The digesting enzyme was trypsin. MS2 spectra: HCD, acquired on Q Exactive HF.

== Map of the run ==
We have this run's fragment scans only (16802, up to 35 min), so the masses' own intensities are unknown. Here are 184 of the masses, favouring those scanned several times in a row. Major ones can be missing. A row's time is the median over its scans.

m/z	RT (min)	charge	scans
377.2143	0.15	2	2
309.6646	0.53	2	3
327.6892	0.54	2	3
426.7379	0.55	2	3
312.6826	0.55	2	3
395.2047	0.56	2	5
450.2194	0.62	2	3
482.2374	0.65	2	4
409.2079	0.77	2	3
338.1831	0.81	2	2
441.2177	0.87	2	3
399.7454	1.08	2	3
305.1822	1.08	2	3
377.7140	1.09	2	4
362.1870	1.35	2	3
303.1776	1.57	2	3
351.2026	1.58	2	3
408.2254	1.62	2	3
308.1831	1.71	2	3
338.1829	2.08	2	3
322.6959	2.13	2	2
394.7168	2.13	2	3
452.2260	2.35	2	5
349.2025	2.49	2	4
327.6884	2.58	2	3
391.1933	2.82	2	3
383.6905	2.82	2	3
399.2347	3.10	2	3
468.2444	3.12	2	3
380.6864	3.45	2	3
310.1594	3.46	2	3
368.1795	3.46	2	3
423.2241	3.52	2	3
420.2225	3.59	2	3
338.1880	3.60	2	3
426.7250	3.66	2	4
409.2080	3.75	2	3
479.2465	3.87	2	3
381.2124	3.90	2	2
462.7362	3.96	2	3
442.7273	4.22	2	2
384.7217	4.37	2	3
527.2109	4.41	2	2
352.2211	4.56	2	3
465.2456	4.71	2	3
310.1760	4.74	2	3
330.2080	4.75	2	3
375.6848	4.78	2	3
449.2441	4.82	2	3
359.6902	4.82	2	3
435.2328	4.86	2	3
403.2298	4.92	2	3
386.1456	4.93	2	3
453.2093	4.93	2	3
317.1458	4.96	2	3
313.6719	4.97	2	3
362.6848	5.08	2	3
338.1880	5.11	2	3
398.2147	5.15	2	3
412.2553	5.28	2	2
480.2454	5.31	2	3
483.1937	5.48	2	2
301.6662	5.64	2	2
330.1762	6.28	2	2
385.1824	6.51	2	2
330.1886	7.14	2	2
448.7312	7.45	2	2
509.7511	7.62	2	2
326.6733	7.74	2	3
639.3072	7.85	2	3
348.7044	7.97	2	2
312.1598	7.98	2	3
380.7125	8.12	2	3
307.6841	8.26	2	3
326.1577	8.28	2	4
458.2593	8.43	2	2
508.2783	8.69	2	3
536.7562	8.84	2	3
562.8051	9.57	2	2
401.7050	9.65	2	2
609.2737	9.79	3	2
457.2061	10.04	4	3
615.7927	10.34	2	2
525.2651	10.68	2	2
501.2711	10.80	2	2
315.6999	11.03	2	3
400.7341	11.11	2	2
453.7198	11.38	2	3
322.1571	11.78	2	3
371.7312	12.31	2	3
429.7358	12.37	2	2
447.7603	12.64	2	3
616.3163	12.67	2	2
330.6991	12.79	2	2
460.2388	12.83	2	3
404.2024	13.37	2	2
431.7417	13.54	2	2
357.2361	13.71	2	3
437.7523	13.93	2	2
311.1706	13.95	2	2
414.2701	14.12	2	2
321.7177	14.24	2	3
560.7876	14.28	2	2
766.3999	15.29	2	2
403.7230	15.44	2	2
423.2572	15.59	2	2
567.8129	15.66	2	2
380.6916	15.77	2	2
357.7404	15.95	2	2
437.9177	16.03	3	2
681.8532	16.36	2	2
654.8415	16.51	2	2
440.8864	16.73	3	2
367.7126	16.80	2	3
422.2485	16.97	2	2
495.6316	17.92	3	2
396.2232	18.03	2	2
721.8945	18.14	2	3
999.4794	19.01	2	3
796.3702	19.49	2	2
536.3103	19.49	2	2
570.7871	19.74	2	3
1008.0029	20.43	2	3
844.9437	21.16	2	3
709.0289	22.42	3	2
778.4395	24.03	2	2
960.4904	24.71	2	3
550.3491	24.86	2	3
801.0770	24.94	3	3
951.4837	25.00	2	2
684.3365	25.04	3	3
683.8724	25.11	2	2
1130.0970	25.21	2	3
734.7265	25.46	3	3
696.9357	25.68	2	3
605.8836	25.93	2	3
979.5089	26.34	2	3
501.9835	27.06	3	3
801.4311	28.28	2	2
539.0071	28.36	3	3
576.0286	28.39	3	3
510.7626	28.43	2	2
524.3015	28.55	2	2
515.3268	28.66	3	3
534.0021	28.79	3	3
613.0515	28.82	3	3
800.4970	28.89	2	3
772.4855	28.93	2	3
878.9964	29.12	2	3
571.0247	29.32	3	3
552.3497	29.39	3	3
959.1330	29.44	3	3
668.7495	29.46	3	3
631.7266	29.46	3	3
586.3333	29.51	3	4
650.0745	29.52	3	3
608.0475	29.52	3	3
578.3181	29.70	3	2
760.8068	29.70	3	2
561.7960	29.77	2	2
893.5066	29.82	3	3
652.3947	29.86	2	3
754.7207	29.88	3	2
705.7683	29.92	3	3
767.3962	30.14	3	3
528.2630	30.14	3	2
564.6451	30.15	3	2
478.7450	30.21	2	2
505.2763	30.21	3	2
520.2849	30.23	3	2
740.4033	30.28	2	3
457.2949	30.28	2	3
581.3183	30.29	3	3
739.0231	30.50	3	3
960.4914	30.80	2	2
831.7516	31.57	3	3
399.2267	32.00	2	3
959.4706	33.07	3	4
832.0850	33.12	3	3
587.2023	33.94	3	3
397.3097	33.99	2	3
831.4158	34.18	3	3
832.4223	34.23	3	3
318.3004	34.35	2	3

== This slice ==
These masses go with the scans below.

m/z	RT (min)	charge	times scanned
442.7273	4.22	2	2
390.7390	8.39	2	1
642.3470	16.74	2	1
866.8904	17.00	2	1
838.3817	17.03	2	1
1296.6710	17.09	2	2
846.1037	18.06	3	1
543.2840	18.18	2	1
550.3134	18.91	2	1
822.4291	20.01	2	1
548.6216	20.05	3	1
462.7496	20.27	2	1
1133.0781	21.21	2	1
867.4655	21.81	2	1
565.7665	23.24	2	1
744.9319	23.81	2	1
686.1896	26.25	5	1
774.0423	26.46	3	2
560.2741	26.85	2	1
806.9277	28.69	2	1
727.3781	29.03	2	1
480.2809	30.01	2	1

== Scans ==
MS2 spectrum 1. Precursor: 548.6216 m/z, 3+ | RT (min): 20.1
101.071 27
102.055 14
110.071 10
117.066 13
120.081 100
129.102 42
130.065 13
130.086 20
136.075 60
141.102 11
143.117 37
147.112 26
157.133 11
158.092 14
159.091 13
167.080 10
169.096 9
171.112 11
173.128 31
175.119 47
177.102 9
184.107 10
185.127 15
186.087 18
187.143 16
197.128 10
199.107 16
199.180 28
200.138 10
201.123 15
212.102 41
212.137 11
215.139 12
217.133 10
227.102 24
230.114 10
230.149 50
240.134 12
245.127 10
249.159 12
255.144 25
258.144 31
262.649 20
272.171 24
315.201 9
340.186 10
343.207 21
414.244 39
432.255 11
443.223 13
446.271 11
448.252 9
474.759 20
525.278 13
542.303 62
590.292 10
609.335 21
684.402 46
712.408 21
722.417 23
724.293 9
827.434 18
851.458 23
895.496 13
Fragment matches:
175.119 → y1 +R
272.171 → y2 +P
343.207 → y3 +A
414.244 → y4 +A
542.303 → y5 +Q
712.408 → y7 +GI
827.434 → y8 +D
258.144 → b2 +[Carbamidomethyl]-SL
443.223 → b4 +GQ
590.292 → b5 +F
158.092 → y1-NH3
255.144 → y2-NH3
525.278 → y5-NH3
240.134 → b2-H2O
117.066 → a1
230.149 → a2
101.071 → Q immonium
120.081 → F immonium
Call: [Carbamidomethyl]-SLGQFNLDGIQAAPR, likely, 65%

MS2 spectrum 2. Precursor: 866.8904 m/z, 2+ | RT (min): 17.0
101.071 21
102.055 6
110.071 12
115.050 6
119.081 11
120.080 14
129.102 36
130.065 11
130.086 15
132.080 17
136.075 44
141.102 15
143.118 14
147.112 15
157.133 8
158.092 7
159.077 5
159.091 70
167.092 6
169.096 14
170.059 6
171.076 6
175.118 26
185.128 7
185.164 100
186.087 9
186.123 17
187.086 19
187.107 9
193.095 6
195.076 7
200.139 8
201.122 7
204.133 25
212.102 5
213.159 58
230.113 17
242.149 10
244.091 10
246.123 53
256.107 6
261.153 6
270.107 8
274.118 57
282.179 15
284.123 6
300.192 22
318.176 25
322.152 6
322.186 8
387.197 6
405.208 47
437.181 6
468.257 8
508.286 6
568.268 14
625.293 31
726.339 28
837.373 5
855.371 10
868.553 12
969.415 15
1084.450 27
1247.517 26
Fragment matches: none made
Call: no confident match

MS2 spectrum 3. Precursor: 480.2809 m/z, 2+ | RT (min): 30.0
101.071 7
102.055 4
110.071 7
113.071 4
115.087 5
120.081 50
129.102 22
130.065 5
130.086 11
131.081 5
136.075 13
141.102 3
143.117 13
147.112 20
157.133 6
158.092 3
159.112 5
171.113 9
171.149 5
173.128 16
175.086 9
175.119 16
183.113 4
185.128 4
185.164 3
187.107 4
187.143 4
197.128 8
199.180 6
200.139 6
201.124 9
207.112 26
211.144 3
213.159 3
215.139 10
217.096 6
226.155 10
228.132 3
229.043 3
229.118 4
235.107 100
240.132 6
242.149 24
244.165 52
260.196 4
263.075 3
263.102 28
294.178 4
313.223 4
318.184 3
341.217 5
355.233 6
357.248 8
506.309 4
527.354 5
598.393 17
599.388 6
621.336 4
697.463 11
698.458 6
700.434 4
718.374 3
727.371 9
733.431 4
Fragment matches:
147.112 → y1 +K
244.165 → y2 +P
357.248 → y3 +L
527.354 → y5 +AV
598.393 → y6 +A
697.463 → y7 +V
263.102 → b2 +DF
129.102 → y1-H2O
130.086 → y1-NH3
226.155 → y2-H2O
235.107 → a2
143.117 → int. VA-CO
171.113 → int. VA
185.164 → int. VL-CO
211.144 → int. LP
213.159 → int. VL
242.149 → int. VAA
341.217 → int. VAAV
355.233 → int. AAVL
120.081 → F immonium
Call: DFVAAVLPK, confident, 99%

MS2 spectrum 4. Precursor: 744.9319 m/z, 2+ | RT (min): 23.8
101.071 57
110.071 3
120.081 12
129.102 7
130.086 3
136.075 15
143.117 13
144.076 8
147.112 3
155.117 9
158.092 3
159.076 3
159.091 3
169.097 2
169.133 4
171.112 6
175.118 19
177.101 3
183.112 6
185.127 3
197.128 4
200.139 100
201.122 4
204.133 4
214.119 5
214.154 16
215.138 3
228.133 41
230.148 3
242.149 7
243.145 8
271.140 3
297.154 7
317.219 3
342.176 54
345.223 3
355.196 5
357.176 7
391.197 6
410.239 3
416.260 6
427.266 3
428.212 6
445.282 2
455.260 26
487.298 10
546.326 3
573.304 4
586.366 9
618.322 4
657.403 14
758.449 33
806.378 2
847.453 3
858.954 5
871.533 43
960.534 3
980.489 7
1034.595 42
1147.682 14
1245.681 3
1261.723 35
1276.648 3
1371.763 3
Fragment matches:
175.118 → y1 +R
345.223 → y3 +AV
416.260 → y4 +A
487.298 → y5 +A
586.366 → y6 +V
657.403 → y7 +A
758.449 → y8 +T
871.533 → y9 +L
1034.595 → y10 +Y
1147.682 → y11 +L
1261.723 → y12 +N
228.133 → b2 +[Carbamidomethyl]-AV
342.176 → b3 +N
455.260 → b4 +L
618.322 → b5 +Y
158.092 → y1-NH3
427.266 → y9-H2O(2+)
101.071 → a1
200.139 → a2
143.117 → int. AV-CO
171.112 → int. AV
197.128 → int. LT-H2O
214.119 → int. VN
215.138 → int. LT
242.149 → int. AVA
391.197 → int. NLY
136.075 → Y immonium
Call: [Carbamidomethyl]-AVNLYLTAVAAAVR, likely, 70%

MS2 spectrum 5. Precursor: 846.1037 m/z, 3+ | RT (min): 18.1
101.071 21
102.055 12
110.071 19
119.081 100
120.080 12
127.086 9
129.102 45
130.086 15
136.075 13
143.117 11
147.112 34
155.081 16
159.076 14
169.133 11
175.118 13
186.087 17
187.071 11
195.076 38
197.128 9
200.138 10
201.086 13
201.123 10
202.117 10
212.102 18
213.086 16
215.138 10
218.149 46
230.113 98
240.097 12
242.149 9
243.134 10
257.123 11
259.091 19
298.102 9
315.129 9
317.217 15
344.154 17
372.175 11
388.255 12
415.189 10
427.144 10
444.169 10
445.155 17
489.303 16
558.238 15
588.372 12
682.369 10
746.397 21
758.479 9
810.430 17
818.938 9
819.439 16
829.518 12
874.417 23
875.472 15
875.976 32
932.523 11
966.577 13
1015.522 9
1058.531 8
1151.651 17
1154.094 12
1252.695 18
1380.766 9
Fragment matches:
147.112 → y1 +K
218.149 → y2 +A
317.217 → y3 +V
388.255 → y4 +A
489.303 → y5 +T
588.372 → y6 +V
758.479 → y8 +AV
829.518 → y9 +A
966.577 → y10 +H
1151.651 → y13 +GGA
1252.695 → y14 +T
1380.766 → y15 +Q
819.439 → y17(2+) +Q[Deamidated]Q
875.976 → y18(2+) +I
932.523 → y19(2+) +I
1154.094 → y23(2+)
230.113 → b2 +TQ
344.154 → b3 +N
415.189 → b4 +A
129.102 → y1-H2O
130.086 → y1-NH3
200.138 → y2-H2O
201.123 → y2-NH3
682.369 → y15-NH3(2+)
746.397 → y16-NH3(2+)
810.430 → y17-H2O(2+)
212.102 → b2-H2O
213.086 → b2-NH3
202.117 → a2
159.076 → int. TG
186.087 → int. NA
201.086 → int. AE
215.138 → int. EI-CO
242.149 → int. AAV
243.134 → int. EI
257.123 → int. QQ
259.091 → int. EE
315.129 → int. NAE
372.175 → int. EEI
444.169 → int. NAEE
101.071 → Q immonium
102.055 → E immonium
110.071 → H immonium
Call: TQNAEEIIQ[Deamidated]QQTGGAHAAVVTAVAK, possible, 55% or TQNAEEIIQQ[Deamidated]QTGGAHAAVVTAVAK, unlikely, 35% or TQNAEEIIQQQ[Deamidated]TGGAHAAVVTAVAK, unlikely, 5%
Same sequence; the site is what is uncertain.

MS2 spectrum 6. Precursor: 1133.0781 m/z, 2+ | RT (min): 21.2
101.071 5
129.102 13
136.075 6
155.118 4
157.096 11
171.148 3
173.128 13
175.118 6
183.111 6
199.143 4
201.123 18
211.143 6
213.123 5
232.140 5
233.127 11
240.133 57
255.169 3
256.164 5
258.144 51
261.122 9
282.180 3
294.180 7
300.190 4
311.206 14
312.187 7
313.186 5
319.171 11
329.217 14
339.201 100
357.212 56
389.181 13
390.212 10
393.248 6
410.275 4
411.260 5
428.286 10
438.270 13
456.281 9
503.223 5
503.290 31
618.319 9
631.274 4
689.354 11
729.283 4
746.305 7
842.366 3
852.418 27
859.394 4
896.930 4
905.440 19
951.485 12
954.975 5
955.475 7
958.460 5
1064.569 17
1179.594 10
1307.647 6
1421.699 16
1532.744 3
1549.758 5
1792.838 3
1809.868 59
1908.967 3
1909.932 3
Fragment matches:
175.118 → y1 +R
232.140 → y2 +G
319.171 → y3 +S
390.212 → y4 +A
503.290 → y5 +L
618.319 → y6 +D
689.354 → y7 +A
852.418 → y8 +Y
951.485 → y9 +V
1064.569 → y10 +L
1179.594 → y11 +D
1307.647 → y12 +Q
1421.699 → y13 +N
1549.758 → y14 +Q
1809.868 → y16 +PY
905.440 → y16(2+)
954.975 → y17(2+) +V
157.096 → b2 +GV
258.144 → b3 +T
357.212 → b4 +V
456.281 → b5 +V
1792.838 → y16-NH3
896.930 → y16-NH3(2+)
240.133 → b3-H2O
339.201 → b4-H2O
438.270 → b5-H2O
129.102 → a2
329.217 → a4
428.286 → a5
171.148 → int. VV-CO
173.128 → int. VT-CO
183.111 → int. VT-H2O
199.143 → int. VV
201.123 → int. VT
233.127 → int. PY-CO
261.122 → int. PY
282.180 → int. VTV-H2O
300.190 → int. VTV
389.181 → int. PYQ
503.223 → int. PYQN
746.305 → int. PYQNQD
101.071 → Q immonium
136.075 → Y immonium
955.475 → y17(2+)+i
Call: GVTVVPYQNQDLVYADLASGR, confident, 99%

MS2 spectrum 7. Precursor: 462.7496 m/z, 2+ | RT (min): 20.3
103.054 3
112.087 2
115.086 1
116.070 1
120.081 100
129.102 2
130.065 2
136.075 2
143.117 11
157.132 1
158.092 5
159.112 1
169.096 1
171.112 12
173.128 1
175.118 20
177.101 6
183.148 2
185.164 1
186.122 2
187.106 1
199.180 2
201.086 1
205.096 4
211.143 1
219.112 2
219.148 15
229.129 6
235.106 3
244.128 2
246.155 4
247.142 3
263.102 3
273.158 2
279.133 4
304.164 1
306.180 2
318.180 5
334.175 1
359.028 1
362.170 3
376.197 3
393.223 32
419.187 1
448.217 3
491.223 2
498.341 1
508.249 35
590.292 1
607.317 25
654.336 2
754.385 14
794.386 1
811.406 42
Fragment matches:
175.118 → y1 +R
246.155 → y2 +A
393.223 → y3 +F
508.249 → y4 +D
607.317 → y5 +V
304.164 → y5(2+)
754.385 → y6 +F
811.406 → y7 +G
171.112 → b2 +LG
318.180 → b3 +F
158.092 → y1-NH3
229.129 → y2-NH3
376.197 → y3-NH3
491.223 → y4-NH3
590.292 → y5-NH3
794.386 → y7-NH3
143.117 → a2
177.101 → int. GF-CO
205.096 → int. GF
219.112 → int. FA
219.148 → int. FV-CO
235.106 → int. DF-CO
247.142 → int. FV
263.102 → int. DF
362.170 → int. FVD
419.187 → int. GFVD
112.087 → R-NH3 immonium
120.081 → F immonium
Call: LGFVDFAR, confident, 99%

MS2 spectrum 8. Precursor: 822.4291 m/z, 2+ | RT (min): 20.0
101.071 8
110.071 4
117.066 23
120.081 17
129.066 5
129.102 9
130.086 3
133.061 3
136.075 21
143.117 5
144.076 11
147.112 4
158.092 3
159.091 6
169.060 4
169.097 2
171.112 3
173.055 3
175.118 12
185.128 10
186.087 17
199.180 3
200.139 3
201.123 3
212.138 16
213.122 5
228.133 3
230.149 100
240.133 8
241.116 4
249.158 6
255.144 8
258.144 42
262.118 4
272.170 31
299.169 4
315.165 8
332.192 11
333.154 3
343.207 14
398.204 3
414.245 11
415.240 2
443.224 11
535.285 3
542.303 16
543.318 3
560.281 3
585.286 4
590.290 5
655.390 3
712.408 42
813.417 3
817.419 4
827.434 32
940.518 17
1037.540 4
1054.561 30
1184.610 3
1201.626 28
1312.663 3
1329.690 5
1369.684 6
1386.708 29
Fragment matches:
175.118 → y1 +R
272.170 → y2 +P
343.207 → y3 +A
414.245 → y4 +A
542.303 → y5 +Q
655.390 → y6 +I
712.408 → y7 +G
827.434 → y8 +D
940.518 → y9 +L
1054.561 → y10 +N
1201.626 → y11 +F
1329.690 → y12 +Q
1386.708 → y13 +G
258.144 → b2 +[Carbamidomethyl]-SL
315.165 → b3 +G
443.224 → b4 +Q
590.290 → b5 +F
817.419 → b7 +NL
158.092 → y1-NH3
255.144 → y2-NH3
1037.540 → y10-NH3
1184.610 → y11-NH3
1312.663 → y12-NH3
1369.684 → y13-NH3
240.133 → b2-H2O
117.066 → a1
230.149 → a2
813.417 → parent-H2O(2+)
143.117 → int. LG-CO
169.097 → int. AP
171.112 → int. LG
173.055 → int. DG
186.087 → int. GQ
200.139 → int. NL-CO
228.133 → int. NL
262.118 → int. FN
299.169 → int. LGQ
333.154 → int. GQF
101.071 → Q immonium
120.081 → F immonium
Call: [Carbamidomethyl]-SLGQFNLDGIQAAPR, likely, 65%

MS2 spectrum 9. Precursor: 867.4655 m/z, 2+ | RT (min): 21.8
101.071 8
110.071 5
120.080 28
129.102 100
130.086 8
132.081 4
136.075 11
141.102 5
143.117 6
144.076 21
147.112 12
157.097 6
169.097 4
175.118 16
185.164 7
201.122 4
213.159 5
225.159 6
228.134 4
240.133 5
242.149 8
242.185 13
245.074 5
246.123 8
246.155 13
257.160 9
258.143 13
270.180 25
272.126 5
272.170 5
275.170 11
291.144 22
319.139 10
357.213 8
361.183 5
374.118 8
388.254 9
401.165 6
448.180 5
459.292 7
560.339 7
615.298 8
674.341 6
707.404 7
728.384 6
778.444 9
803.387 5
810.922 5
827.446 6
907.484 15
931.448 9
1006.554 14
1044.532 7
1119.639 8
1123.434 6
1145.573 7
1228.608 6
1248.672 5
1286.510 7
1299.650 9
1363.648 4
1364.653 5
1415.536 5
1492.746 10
Fragment matches:
147.112 → y1 +K
275.170 → y2 +Q
388.254 → y3 +L
459.292 → y4 +A
560.339 → y5 +T
707.404 → y6 +F
778.444 → y7 +A
907.484 → y8 +E
1006.554 → y9 +V
1119.639 → y10 +L
1248.672 → y11 +E
1492.746 → y13 +DE
810.922 → y14(2+) +K
242.185 → b2 +IK
357.213 → b3 +D
615.298 → b5 +EE
728.384 → b6 +L
827.446 → b7 +V
129.102 → y1-H2O
130.086 → y1-NH3
257.160 → y2-H2O
258.143 → y2-NH3
225.159 → b2-NH3
374.118 → int. DEE
101.071 → Q immonium
120.080 → F immonium
Call: IKDEELVEAFTALQK, confident, 99%

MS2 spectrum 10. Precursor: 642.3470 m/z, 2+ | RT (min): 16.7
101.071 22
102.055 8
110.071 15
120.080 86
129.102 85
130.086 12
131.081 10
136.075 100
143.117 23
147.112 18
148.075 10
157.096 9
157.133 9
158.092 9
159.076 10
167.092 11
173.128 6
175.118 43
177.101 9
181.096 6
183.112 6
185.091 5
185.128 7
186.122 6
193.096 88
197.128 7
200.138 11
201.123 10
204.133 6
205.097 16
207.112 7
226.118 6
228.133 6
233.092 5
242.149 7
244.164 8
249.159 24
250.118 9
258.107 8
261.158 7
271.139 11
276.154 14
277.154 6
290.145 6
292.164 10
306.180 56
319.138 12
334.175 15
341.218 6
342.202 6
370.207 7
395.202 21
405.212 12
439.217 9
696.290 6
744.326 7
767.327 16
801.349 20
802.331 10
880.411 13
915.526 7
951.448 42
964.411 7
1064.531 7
Fragment matches: none made
Call: no peptide assigned
Several fragments fit a peptide of similar m/z: FGNYGSFDYGR/2 at m/z 641.78, with y1 175.118, b2 205.097, b3 319.138, y3 395.202, y6 744.326, y7 801.349, y8 964.411

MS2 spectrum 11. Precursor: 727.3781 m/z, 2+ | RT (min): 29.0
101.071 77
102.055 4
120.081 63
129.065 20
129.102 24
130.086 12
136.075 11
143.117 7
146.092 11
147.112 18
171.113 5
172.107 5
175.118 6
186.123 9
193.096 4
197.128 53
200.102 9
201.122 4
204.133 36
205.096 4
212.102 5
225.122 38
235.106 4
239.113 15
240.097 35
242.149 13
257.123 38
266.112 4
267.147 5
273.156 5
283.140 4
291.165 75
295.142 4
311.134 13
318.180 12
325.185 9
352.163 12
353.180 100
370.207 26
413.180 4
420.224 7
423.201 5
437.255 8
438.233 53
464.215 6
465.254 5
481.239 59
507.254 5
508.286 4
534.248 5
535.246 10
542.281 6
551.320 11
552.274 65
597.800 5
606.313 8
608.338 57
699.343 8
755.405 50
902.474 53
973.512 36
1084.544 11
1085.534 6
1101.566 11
Fragment matches:
147.112 → y1 +K
204.133 → y2 +G
291.165 → y3 +S
438.233 → y4 +F
551.320 → y5 +L
608.338 → y6 +G
755.405 → y7 +F
902.474 → y8 +F
973.512 → y9 +A
1101.566 → y10 +Q
225.122 → b2 +[Gln->pyro-Glu]-QI
353.180 → b3 +Q
481.239 → b4 +Q
552.274 → b5 +A
699.343 → b6 +F
129.102 → y1-H2O
130.086 → y1-NH3
186.123 → y2-H2O
273.156 → y3-H2O
420.224 → y4-H2O
1084.544 → y10-NH3
542.281 → y10-H2O(2+)
606.313 → y11-H2O(2+)
464.215 → b4-NH3
535.246 → b5-NH3
197.128 → a2
325.185 → a3
143.117 → int. GL-CO
171.113 → int. GL
172.107 → int. QA-CO
200.102 → int. QA
205.096 → int. FG
235.106 → int. FS
242.149 → int. IQ
257.123 → int. QQ
267.147 → int. FF-CO
295.142 → int. FF
318.180 → int. FGL
352.163 → int. FFG
370.207 → int. IQQ
423.201 → int. AFFG
101.071 → Q immonium
120.081 → F immonium
Call: [Gln->pyro-Glu]-QIQQAFFGLFSGK, confident, 99%

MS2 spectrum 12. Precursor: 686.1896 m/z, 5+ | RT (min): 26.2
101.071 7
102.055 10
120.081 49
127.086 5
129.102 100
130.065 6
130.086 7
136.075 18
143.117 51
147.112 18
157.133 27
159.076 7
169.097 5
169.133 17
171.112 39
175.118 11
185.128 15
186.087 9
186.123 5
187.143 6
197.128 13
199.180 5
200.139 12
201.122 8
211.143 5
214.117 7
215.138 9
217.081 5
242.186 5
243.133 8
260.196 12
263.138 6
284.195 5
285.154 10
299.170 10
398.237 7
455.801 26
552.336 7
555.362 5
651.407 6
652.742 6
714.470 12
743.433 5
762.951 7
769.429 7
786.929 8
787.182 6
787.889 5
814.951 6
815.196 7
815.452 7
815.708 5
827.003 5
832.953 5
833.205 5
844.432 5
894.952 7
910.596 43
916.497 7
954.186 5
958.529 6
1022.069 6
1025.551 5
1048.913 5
Fragment matches:
147.112 → y1 +K
260.196 → y2 +L
714.470 → y6
910.596 → y8 +PV
455.801 → y8(2+)
555.362 → y10(2+) +AK
1022.069 → y18(2+)
171.112 → b2 +VA
284.195 → b3 +I
129.102 → y1-H2O
130.086 → y1-NH3
242.186 → y2-H2O
143.117 → a2
285.154 → int. ANV
299.170 → int. IAN
398.237 → int. IANV
552.336 → int. PVLEL
651.407 → int. PVLELV
102.055 → E immonium
120.081 → F immonium
Call: VAIANVLKEEGFIEDFKIEGDAKPVLELVLK, probable, 90%

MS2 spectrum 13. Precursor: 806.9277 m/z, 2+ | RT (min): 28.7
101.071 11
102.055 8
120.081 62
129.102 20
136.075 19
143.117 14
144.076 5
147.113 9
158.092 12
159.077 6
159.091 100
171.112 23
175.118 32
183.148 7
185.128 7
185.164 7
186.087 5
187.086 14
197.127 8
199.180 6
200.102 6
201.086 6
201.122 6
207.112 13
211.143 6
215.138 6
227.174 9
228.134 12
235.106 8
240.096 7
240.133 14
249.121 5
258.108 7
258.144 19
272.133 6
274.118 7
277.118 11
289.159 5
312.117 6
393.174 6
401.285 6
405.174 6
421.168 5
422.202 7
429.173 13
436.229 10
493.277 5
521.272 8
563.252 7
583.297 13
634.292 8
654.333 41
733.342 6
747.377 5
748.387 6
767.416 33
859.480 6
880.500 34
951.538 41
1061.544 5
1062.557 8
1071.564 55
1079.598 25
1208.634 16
Fragment matches:
175.118 → y1 +R
289.159 → y2 +N
436.229 → y3 +F
583.297 → y4 +F
654.333 → y5 +A
767.416 → y6 +I
880.500 → y7 +L
951.538 → y8 +A
1079.598 → y9 +Q
1208.634 → y10 +E
171.112 → b2 +IG
258.144 → b3 +S
733.342 → b7
158.092 → y1-NH3
272.133 → y2-NH3
240.133 → b3-H2O
143.117 → a2
185.128 → int. AL
199.180 → int. LI-CO
200.102 → int. QA
207.112 → int. SF-CO
227.174 → int. LI
235.106 → int. SF
240.096 → int. EQ-H2O
249.121 → int. FE-CO
258.108 → int. EQ
277.118 → int. FE
405.174 → int. FEQ
421.168 → int. GSFE
101.071 → Q immonium
102.055 → E immonium
120.081 → F immonium
Call: IGSFEQALIAFFNR, confident, 99%

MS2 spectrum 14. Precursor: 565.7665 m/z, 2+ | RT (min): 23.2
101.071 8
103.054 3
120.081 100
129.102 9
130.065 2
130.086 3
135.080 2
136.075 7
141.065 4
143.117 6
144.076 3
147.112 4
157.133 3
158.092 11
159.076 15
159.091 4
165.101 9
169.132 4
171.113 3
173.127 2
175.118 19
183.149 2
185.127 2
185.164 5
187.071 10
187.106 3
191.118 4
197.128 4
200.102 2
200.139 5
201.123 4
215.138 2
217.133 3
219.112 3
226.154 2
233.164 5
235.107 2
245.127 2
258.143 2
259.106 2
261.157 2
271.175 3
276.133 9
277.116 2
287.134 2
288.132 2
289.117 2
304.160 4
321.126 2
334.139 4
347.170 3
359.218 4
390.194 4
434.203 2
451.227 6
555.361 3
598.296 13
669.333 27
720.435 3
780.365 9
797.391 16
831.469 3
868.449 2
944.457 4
Fragment matches:
175.118 → y1 +R
304.160 → y2 +E
451.227 → y3 +F
598.296 → y4 +F
669.333 → y5 +A
797.391 → y6 +Q
944.457 → y7 +F
187.071 → b2 +DA
334.139 → b3 +F
158.092 → y1-NH3
287.134 → y2-NH3
434.203 → y3-NH3
780.365 → y6-NH3
390.194 → y6-H2O(2+)
159.076 → a2
191.118 → int. AF-CO
200.102 → int. QA
219.112 → int. AF
259.106 → int. FE-H2O
276.133 → int. FQ
277.116 → int. FE
347.170 → int. AFQ
101.071 → Q immonium
120.081 → F immonium
Call: DAFQAFFER, confident, 99%

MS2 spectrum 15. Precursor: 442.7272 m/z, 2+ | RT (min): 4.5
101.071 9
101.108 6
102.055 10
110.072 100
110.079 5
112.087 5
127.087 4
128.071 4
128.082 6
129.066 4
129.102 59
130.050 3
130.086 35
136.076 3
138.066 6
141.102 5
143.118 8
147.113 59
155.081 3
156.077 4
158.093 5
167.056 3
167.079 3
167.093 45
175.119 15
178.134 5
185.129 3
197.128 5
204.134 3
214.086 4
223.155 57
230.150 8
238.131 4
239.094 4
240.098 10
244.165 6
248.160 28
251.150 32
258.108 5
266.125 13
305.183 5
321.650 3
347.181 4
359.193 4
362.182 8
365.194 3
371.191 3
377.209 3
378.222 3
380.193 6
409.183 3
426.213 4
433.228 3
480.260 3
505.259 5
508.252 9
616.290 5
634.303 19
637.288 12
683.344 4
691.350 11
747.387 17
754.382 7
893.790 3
Fragment matches:
147.113 → y1 +K
248.160 → y2 +T
505.259 → y4 +QE
634.303 → y5 +E
747.387 → y6 +I
251.150 → b2 +HI
380.193 → b3 +E
508.252 → b4 +Q
637.288 → b5 +E
129.102 → y1-H2O
130.086 → y1-NH3
230.150 → y2-H2O
359.193 → y3-H2O
616.290 → y5-H2O
365.194 → y6-H2O(2+)
362.182 → b3-H2O
223.155 → a2
480.260 → a4
240.098 → int. EQ-H2O
258.108 → int. EQ
371.191 → int. IEQ
101.071 → Q immonium
101.108 → K immonium
102.055 → E immonium
110.072 → H immonium
Call: HIEQETK, confident, 99%

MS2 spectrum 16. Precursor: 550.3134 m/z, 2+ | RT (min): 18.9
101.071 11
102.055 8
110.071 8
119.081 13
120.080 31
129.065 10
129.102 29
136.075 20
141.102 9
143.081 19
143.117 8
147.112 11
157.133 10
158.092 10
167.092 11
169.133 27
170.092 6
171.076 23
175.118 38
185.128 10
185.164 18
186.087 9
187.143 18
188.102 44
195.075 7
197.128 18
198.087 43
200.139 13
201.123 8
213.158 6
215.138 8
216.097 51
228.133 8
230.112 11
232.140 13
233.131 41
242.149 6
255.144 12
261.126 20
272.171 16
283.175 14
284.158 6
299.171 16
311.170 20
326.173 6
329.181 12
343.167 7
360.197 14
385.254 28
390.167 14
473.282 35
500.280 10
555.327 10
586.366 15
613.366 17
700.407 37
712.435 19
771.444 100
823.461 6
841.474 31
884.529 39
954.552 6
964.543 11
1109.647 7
Fragment matches:
175.118 → y1 +R
232.140 → y2 +G
360.197 → y3 +Q
473.282 → y4 +L
586.366 → y5 +I
700.407 → y6 +N
771.444 → y7 +A
884.529 → y8 +I
216.097 → b2 +NT
329.181 → b3 +I
158.092 → y1-NH3
343.167 → y3-NH3
198.087 → b2-H2O
311.170 → b3-H2O
188.102 → a2
157.133 → int. IA-CO
185.128 → int. IA
186.087 → int. AN
187.143 → int. TI-CO
197.128 → int. TI-H2O
200.139 → int. NI-CO
215.138 → int. TI
228.133 → int. NI
242.149 → int. LQ
299.171 → int. IAN
101.071 → Q immonium
Call: NTIANILQGR, confident, 99%

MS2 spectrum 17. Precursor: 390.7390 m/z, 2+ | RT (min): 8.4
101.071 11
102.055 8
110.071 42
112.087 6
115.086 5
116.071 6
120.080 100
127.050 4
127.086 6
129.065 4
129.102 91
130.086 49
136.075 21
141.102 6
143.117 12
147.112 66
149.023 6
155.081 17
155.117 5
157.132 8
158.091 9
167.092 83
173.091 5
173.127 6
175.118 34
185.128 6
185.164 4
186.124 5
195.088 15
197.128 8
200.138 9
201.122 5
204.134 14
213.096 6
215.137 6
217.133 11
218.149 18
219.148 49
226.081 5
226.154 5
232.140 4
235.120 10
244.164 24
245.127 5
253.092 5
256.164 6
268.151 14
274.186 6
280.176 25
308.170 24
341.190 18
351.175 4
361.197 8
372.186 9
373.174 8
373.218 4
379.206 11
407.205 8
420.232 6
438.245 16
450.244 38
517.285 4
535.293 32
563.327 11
Fragment matches:
147.112 → y1 +K
218.149 → y2 +A
195.088 → b1 +[Carbamidomethyl]-H
308.170 → b2 +I
379.206 → b3 +A
450.244 → b4 +A
563.327 → b5 +I
129.102 → y1-H2O
130.086 → y1-NH3
200.138 → y2-H2O
201.122 → y2-NH3
361.197 → b3-H2O
167.092 → a1
280.176 → a2
256.164 → int. IAA
110.071 → H immonium
Call: [Carbamidomethyl]-HIAAIAK, possible, 50% or H[Carbamidomethyl]IAAIAK, possible, 40%
Same sequence; the site is what is uncertain.

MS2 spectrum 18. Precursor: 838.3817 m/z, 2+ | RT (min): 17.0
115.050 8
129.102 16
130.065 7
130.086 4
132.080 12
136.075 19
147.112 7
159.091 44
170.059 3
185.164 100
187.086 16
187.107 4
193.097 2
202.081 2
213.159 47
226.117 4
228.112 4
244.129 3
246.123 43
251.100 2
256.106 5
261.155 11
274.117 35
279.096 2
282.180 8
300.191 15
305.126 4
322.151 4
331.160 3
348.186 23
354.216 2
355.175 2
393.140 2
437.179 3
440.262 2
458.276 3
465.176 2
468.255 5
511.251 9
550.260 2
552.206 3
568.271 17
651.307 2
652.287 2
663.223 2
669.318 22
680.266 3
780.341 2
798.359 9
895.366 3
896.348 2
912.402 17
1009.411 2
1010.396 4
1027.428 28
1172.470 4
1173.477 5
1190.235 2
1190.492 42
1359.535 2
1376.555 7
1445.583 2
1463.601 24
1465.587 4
Fragment matches:
147.112 → y1 +K
261.155 → y2 +N
348.186 → y3 +S
511.251 → y4 +Y
568.271 → y5 +G
669.318 → y6 +T
798.359 → y7 +E
912.402 → y8 +N
1027.428 → y9 +D
1190.492 → y10 +Y
1463.601 → y12 +SW
213.159 → b2 +LV
300.191 → b3 +S
129.102 → y1-H2O
130.086 → y1-NH3
244.129 → y2-NH3
331.160 → y3-NH3
550.260 → y5-H2O
651.307 → y6-H2O
652.287 → y6-NH3
1009.411 → y9-H2O
1010.396 → y9-NH3
1172.470 → y10-H2O
1359.535 → y11-NH3
1445.583 → y12-H2O
282.180 → b3-H2O
468.255 → b4-H2O
185.164 → a2
187.107 → int. VS
202.081 → int. SN
246.123 → int. SW-CO
251.100 → int. YS
256.106 → int. SW-H2O
274.117 → int. SW
279.096 → int. YD
393.140 → int. YDN
437.179 → int. SWY
465.176 → int. WYD
552.206 → int. SWYD
136.075 → Y immonium
159.091 → W immonium
1173.477 → y10-H2O+i
Call: LVSWYDNETGYSNK, confident, 99%

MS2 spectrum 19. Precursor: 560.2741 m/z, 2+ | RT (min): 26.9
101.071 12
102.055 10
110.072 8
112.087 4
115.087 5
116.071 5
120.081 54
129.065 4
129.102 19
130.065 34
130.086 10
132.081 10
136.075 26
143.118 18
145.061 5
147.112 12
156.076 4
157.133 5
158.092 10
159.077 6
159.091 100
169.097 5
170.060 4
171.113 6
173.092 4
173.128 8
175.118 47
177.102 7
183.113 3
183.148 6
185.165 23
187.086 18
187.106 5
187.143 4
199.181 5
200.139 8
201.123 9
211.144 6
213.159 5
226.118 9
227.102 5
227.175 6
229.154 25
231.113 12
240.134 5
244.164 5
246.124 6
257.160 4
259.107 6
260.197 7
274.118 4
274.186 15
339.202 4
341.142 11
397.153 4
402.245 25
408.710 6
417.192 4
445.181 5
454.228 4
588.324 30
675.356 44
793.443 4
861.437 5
Fragment matches:
175.118 → y1 +R
274.186 → y2 +V
402.245 → y3 +Q
588.324 → y4 +W
675.356 → y5 +S
861.437 → y6 +W
259.107 → b2 +[Gln->pyro-Glu]-QF
445.181 → b3 +W
158.092 → y1-NH3
257.160 → y2-NH3
231.113 → a2
417.192 → a3
246.124 → int. WS-CO
274.118 → int. WS
101.071 → Q immonium
112.087 → R-NH3 immonium
120.081 → F immonium
159.091 → W immonium
Call: [Gln->pyro-Glu]-QFWSWQVR, probable, 90%

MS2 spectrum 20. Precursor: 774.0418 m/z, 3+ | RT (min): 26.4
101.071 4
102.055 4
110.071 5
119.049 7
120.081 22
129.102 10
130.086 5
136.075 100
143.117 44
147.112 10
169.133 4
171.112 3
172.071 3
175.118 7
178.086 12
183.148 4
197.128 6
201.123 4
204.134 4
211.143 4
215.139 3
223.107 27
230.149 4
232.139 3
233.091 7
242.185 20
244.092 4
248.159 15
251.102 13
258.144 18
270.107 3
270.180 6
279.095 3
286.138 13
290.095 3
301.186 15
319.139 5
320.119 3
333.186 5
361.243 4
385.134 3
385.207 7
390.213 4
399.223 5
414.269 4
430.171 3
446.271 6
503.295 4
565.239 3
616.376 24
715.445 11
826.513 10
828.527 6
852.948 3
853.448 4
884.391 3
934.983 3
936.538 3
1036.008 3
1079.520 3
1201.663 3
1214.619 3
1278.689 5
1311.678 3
Fragment matches:
147.112 → y1 +K
248.159 → y2 +T
361.243 → y3 +I
936.538 → y8
1201.663 → y10 +HQ
852.948 → y14(2+)
251.102 → b2 +YS
129.102 → y1-H2O
130.086 → y1-NH3
230.149 → y2-H2O
233.091 → b2-H2O
223.107 → a2
143.117 → int. AV-CO
171.112 → int. AV
197.128 → int. IT-H2O
215.139 → int. IT
244.092 → int. DQ
279.095 → int. DY
290.095 → int. SSD
101.071 → Q immonium
102.055 → E immonium
110.071 → H immonium
120.081 → F immonium
136.075 → Y immonium
853.448 → y14(2+)+i
Call: YSSDYFDQLHQYAVELITK, probable, 90%

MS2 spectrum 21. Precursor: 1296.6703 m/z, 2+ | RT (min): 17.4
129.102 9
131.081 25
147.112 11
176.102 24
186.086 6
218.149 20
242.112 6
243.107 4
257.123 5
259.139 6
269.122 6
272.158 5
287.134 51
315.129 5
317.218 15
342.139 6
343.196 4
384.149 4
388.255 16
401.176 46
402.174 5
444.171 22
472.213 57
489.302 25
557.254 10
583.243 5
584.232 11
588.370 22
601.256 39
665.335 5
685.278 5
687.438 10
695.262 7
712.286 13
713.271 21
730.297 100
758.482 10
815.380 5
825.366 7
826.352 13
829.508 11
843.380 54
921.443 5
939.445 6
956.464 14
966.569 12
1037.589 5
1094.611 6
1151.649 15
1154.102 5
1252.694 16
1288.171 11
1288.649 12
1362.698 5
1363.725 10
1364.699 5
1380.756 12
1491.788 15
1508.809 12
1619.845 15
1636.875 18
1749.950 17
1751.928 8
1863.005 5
Fragment matches:
147.112 → y1 +K
218.149 → y2 +A
317.218 → y3 +V
388.255 → y4 +A
489.302 → y5 +T
588.370 → y6 +V
687.438 → y7 +V
829.508 → y9 +AA
966.569 → y10 +H
1151.649 → y13 +GGA
1252.694 → y14 +T
1380.756 → y15 +Q
1508.809 → y16 +Q
1636.875 → y17 +Q
1749.950 → y18 +I
287.134 → b2 +[Carbamidomethyl]-TQ
401.176 → b3 +N
472.213 → b4 +A
601.256 → b5 +E
730.297 → b6 +E
843.380 → b7 +I
956.464 → b8 +I
129.102 → y1-H2O
1363.725 → y15-NH3
1491.788 → y16-NH3
1619.845 → y17-NH3
269.122 → b2-H2O
384.149 → b3-NH3
583.243 → b5-H2O
584.232 → b5-NH3
712.286 → b6-H2O
713.271 → b6-NH3
825.366 → b7-H2O
826.352 → b7-NH3
939.445 → b8-NH3
131.081 → a1
259.139 → a2
186.086 → int. NA
243.107 → int. QN
257.123 → int. QQ
272.158 → int. VTA
315.129 → int. NAE
343.196 → int. TAVA
444.171 → int. NAEE
Call: [Carbamidomethyl]-TQNAEEIIQQQTGGAHAAVVTAVAK, likely, 75%

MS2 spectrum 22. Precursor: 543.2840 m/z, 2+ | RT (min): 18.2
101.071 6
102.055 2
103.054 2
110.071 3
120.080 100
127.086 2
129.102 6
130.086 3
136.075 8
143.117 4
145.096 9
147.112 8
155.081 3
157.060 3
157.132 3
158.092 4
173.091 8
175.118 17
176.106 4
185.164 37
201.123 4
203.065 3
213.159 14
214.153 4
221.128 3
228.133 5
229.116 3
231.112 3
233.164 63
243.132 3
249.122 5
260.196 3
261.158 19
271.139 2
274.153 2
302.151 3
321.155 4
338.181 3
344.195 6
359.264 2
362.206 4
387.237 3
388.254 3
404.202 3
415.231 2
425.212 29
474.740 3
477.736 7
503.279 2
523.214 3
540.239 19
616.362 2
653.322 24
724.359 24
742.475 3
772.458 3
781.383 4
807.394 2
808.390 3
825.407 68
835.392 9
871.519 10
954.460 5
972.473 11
Fragment matches:
175.118 → y1 +R
338.181 → y2 +Y
425.212 → y3 +S
540.239 → y4 +D
653.322 → y5 +L
724.359 → y6 +A
825.407 → y7 +T
972.473 → y8 +F
261.158 → b2 +LF
362.206 → b3 +T
158.092 → y1-NH3
321.155 → y2-NH3
523.214 → y4-NH3
807.394 → y7-H2O
404.202 → y7-H2O(2+)
954.460 → y8-H2O
477.736 → y8-H2O(2+)
344.195 → b3-H2O
415.231 → b4-H2O
233.164 → a2
145.096 → int. TA-CO
155.081 → int. TA-H2O
173.091 → int. TA
201.123 → int. LD-CO
203.065 → int. DS
221.128 → int. FT-CO
229.116 → int. LD
231.112 → int. FT-H2O
249.122 → int. FT
120.080 → F immonium
136.075 → Y immonium
Call: LFTALDSYR, confident, 99%

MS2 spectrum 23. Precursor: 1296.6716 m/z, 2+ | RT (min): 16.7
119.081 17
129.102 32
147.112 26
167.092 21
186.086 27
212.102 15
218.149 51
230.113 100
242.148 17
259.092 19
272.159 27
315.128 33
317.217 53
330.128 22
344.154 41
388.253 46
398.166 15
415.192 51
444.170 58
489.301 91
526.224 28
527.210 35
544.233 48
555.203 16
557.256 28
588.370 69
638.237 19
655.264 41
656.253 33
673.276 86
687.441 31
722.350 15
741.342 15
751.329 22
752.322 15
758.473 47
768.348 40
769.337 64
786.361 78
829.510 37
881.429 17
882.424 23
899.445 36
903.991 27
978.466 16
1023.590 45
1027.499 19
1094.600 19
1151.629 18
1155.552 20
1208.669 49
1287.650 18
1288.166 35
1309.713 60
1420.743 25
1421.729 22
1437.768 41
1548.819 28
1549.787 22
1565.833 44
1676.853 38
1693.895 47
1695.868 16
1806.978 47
Fragment matches:
147.112 → y1 +K
218.149 → y2 +A
317.217 → y3 +V
388.253 → y4 +A
489.301 → y5 +T
588.370 → y6 +V
687.441 → y7 +V
758.473 → y8 +A
829.510 → y9 +A
1023.590 → y10 +H[Carbamidomethyl]
1208.669 → y13 +GGA
1309.713 → y14 +T
1437.768 → y15 +Q
1565.833 → y16 +Q
1693.895 → y17 +Q
1806.978 → y18 +I
903.991 → y18(2+)
230.113 → b2 +TQ
344.154 → b3 +N
415.192 → b4 +A
544.233 → b5 +E
673.276 → b6 +E
786.361 → b7 +I
899.445 → b8 +I
1027.499 → b9 +Q
1155.552 → b10 +Q
129.102 → y1-H2O
1420.743 → y15-NH3
1548.819 → y16-NH3
1676.853 → y17-NH3
212.102 → b2-H2O
398.166 → b4-NH3
526.224 → b5-H2O
527.210 → b5-NH3
655.264 → b6-H2O
656.253 → b6-NH3
768.348 → b7-H2O
769.337 → b7-NH3
881.429 → b8-H2O
1287.650 → parent-H2O(2+)
186.086 → int. NA
242.148 → int. IQ
259.092 → int. EE
272.159 → int. VTA
315.128 → int. NAE
330.128 → int. AEE
444.170 → int. NAEE
Call: TQNAEEIIQQQTGGAH[Carbamidomethyl]AAVVTAVAK, probable, 90%

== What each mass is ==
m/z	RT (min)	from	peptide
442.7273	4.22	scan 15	HIEQETK
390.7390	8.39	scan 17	[Carbamidomethyl]-HIAAIAK (site uncertain)
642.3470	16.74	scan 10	unlabelled
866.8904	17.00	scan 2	unlabelled
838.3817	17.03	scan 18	LVSWYDNETGYSNK
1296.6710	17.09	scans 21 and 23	TQNAEEIIQQQTGGAH[Carbamidomethyl]AAVVTAVAK
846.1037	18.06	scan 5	TQNAEEIIQ[Deamidated]QQTGGAHAAVVTAVAK (site uncertain)
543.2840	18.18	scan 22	LFTALDSYR
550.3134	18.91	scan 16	NTIANILQGR
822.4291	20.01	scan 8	[Carbamidomethyl]-SLGQFNLDGIQAAPR (uncertain)
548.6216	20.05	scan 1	[Carbamidomethyl]-SLGQFNLDGIQAAPR (uncertain)
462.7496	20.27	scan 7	LGFVDFAR
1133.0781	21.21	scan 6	GVTVVPYQNQDLVYADLASGR
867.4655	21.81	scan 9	IKDEELVEAFTALQK
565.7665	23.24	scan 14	DAFQAFFER
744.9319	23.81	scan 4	[Carbamidomethyl]-AVNLYLTAVAAAVR (uncertain)
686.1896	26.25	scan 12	VAIANVLKEEGFIEDFKIEGDAKPVLELVLK
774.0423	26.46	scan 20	YSSDYFDQLHQYAVELITK
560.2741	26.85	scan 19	[Gln->pyro-Glu]-QFWSWQVR
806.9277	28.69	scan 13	IGSFEQALIAFFNR
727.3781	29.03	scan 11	[Gln->pyro-Glu]-QIQQAFFGLFSGK
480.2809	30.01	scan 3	DFVAAVLPK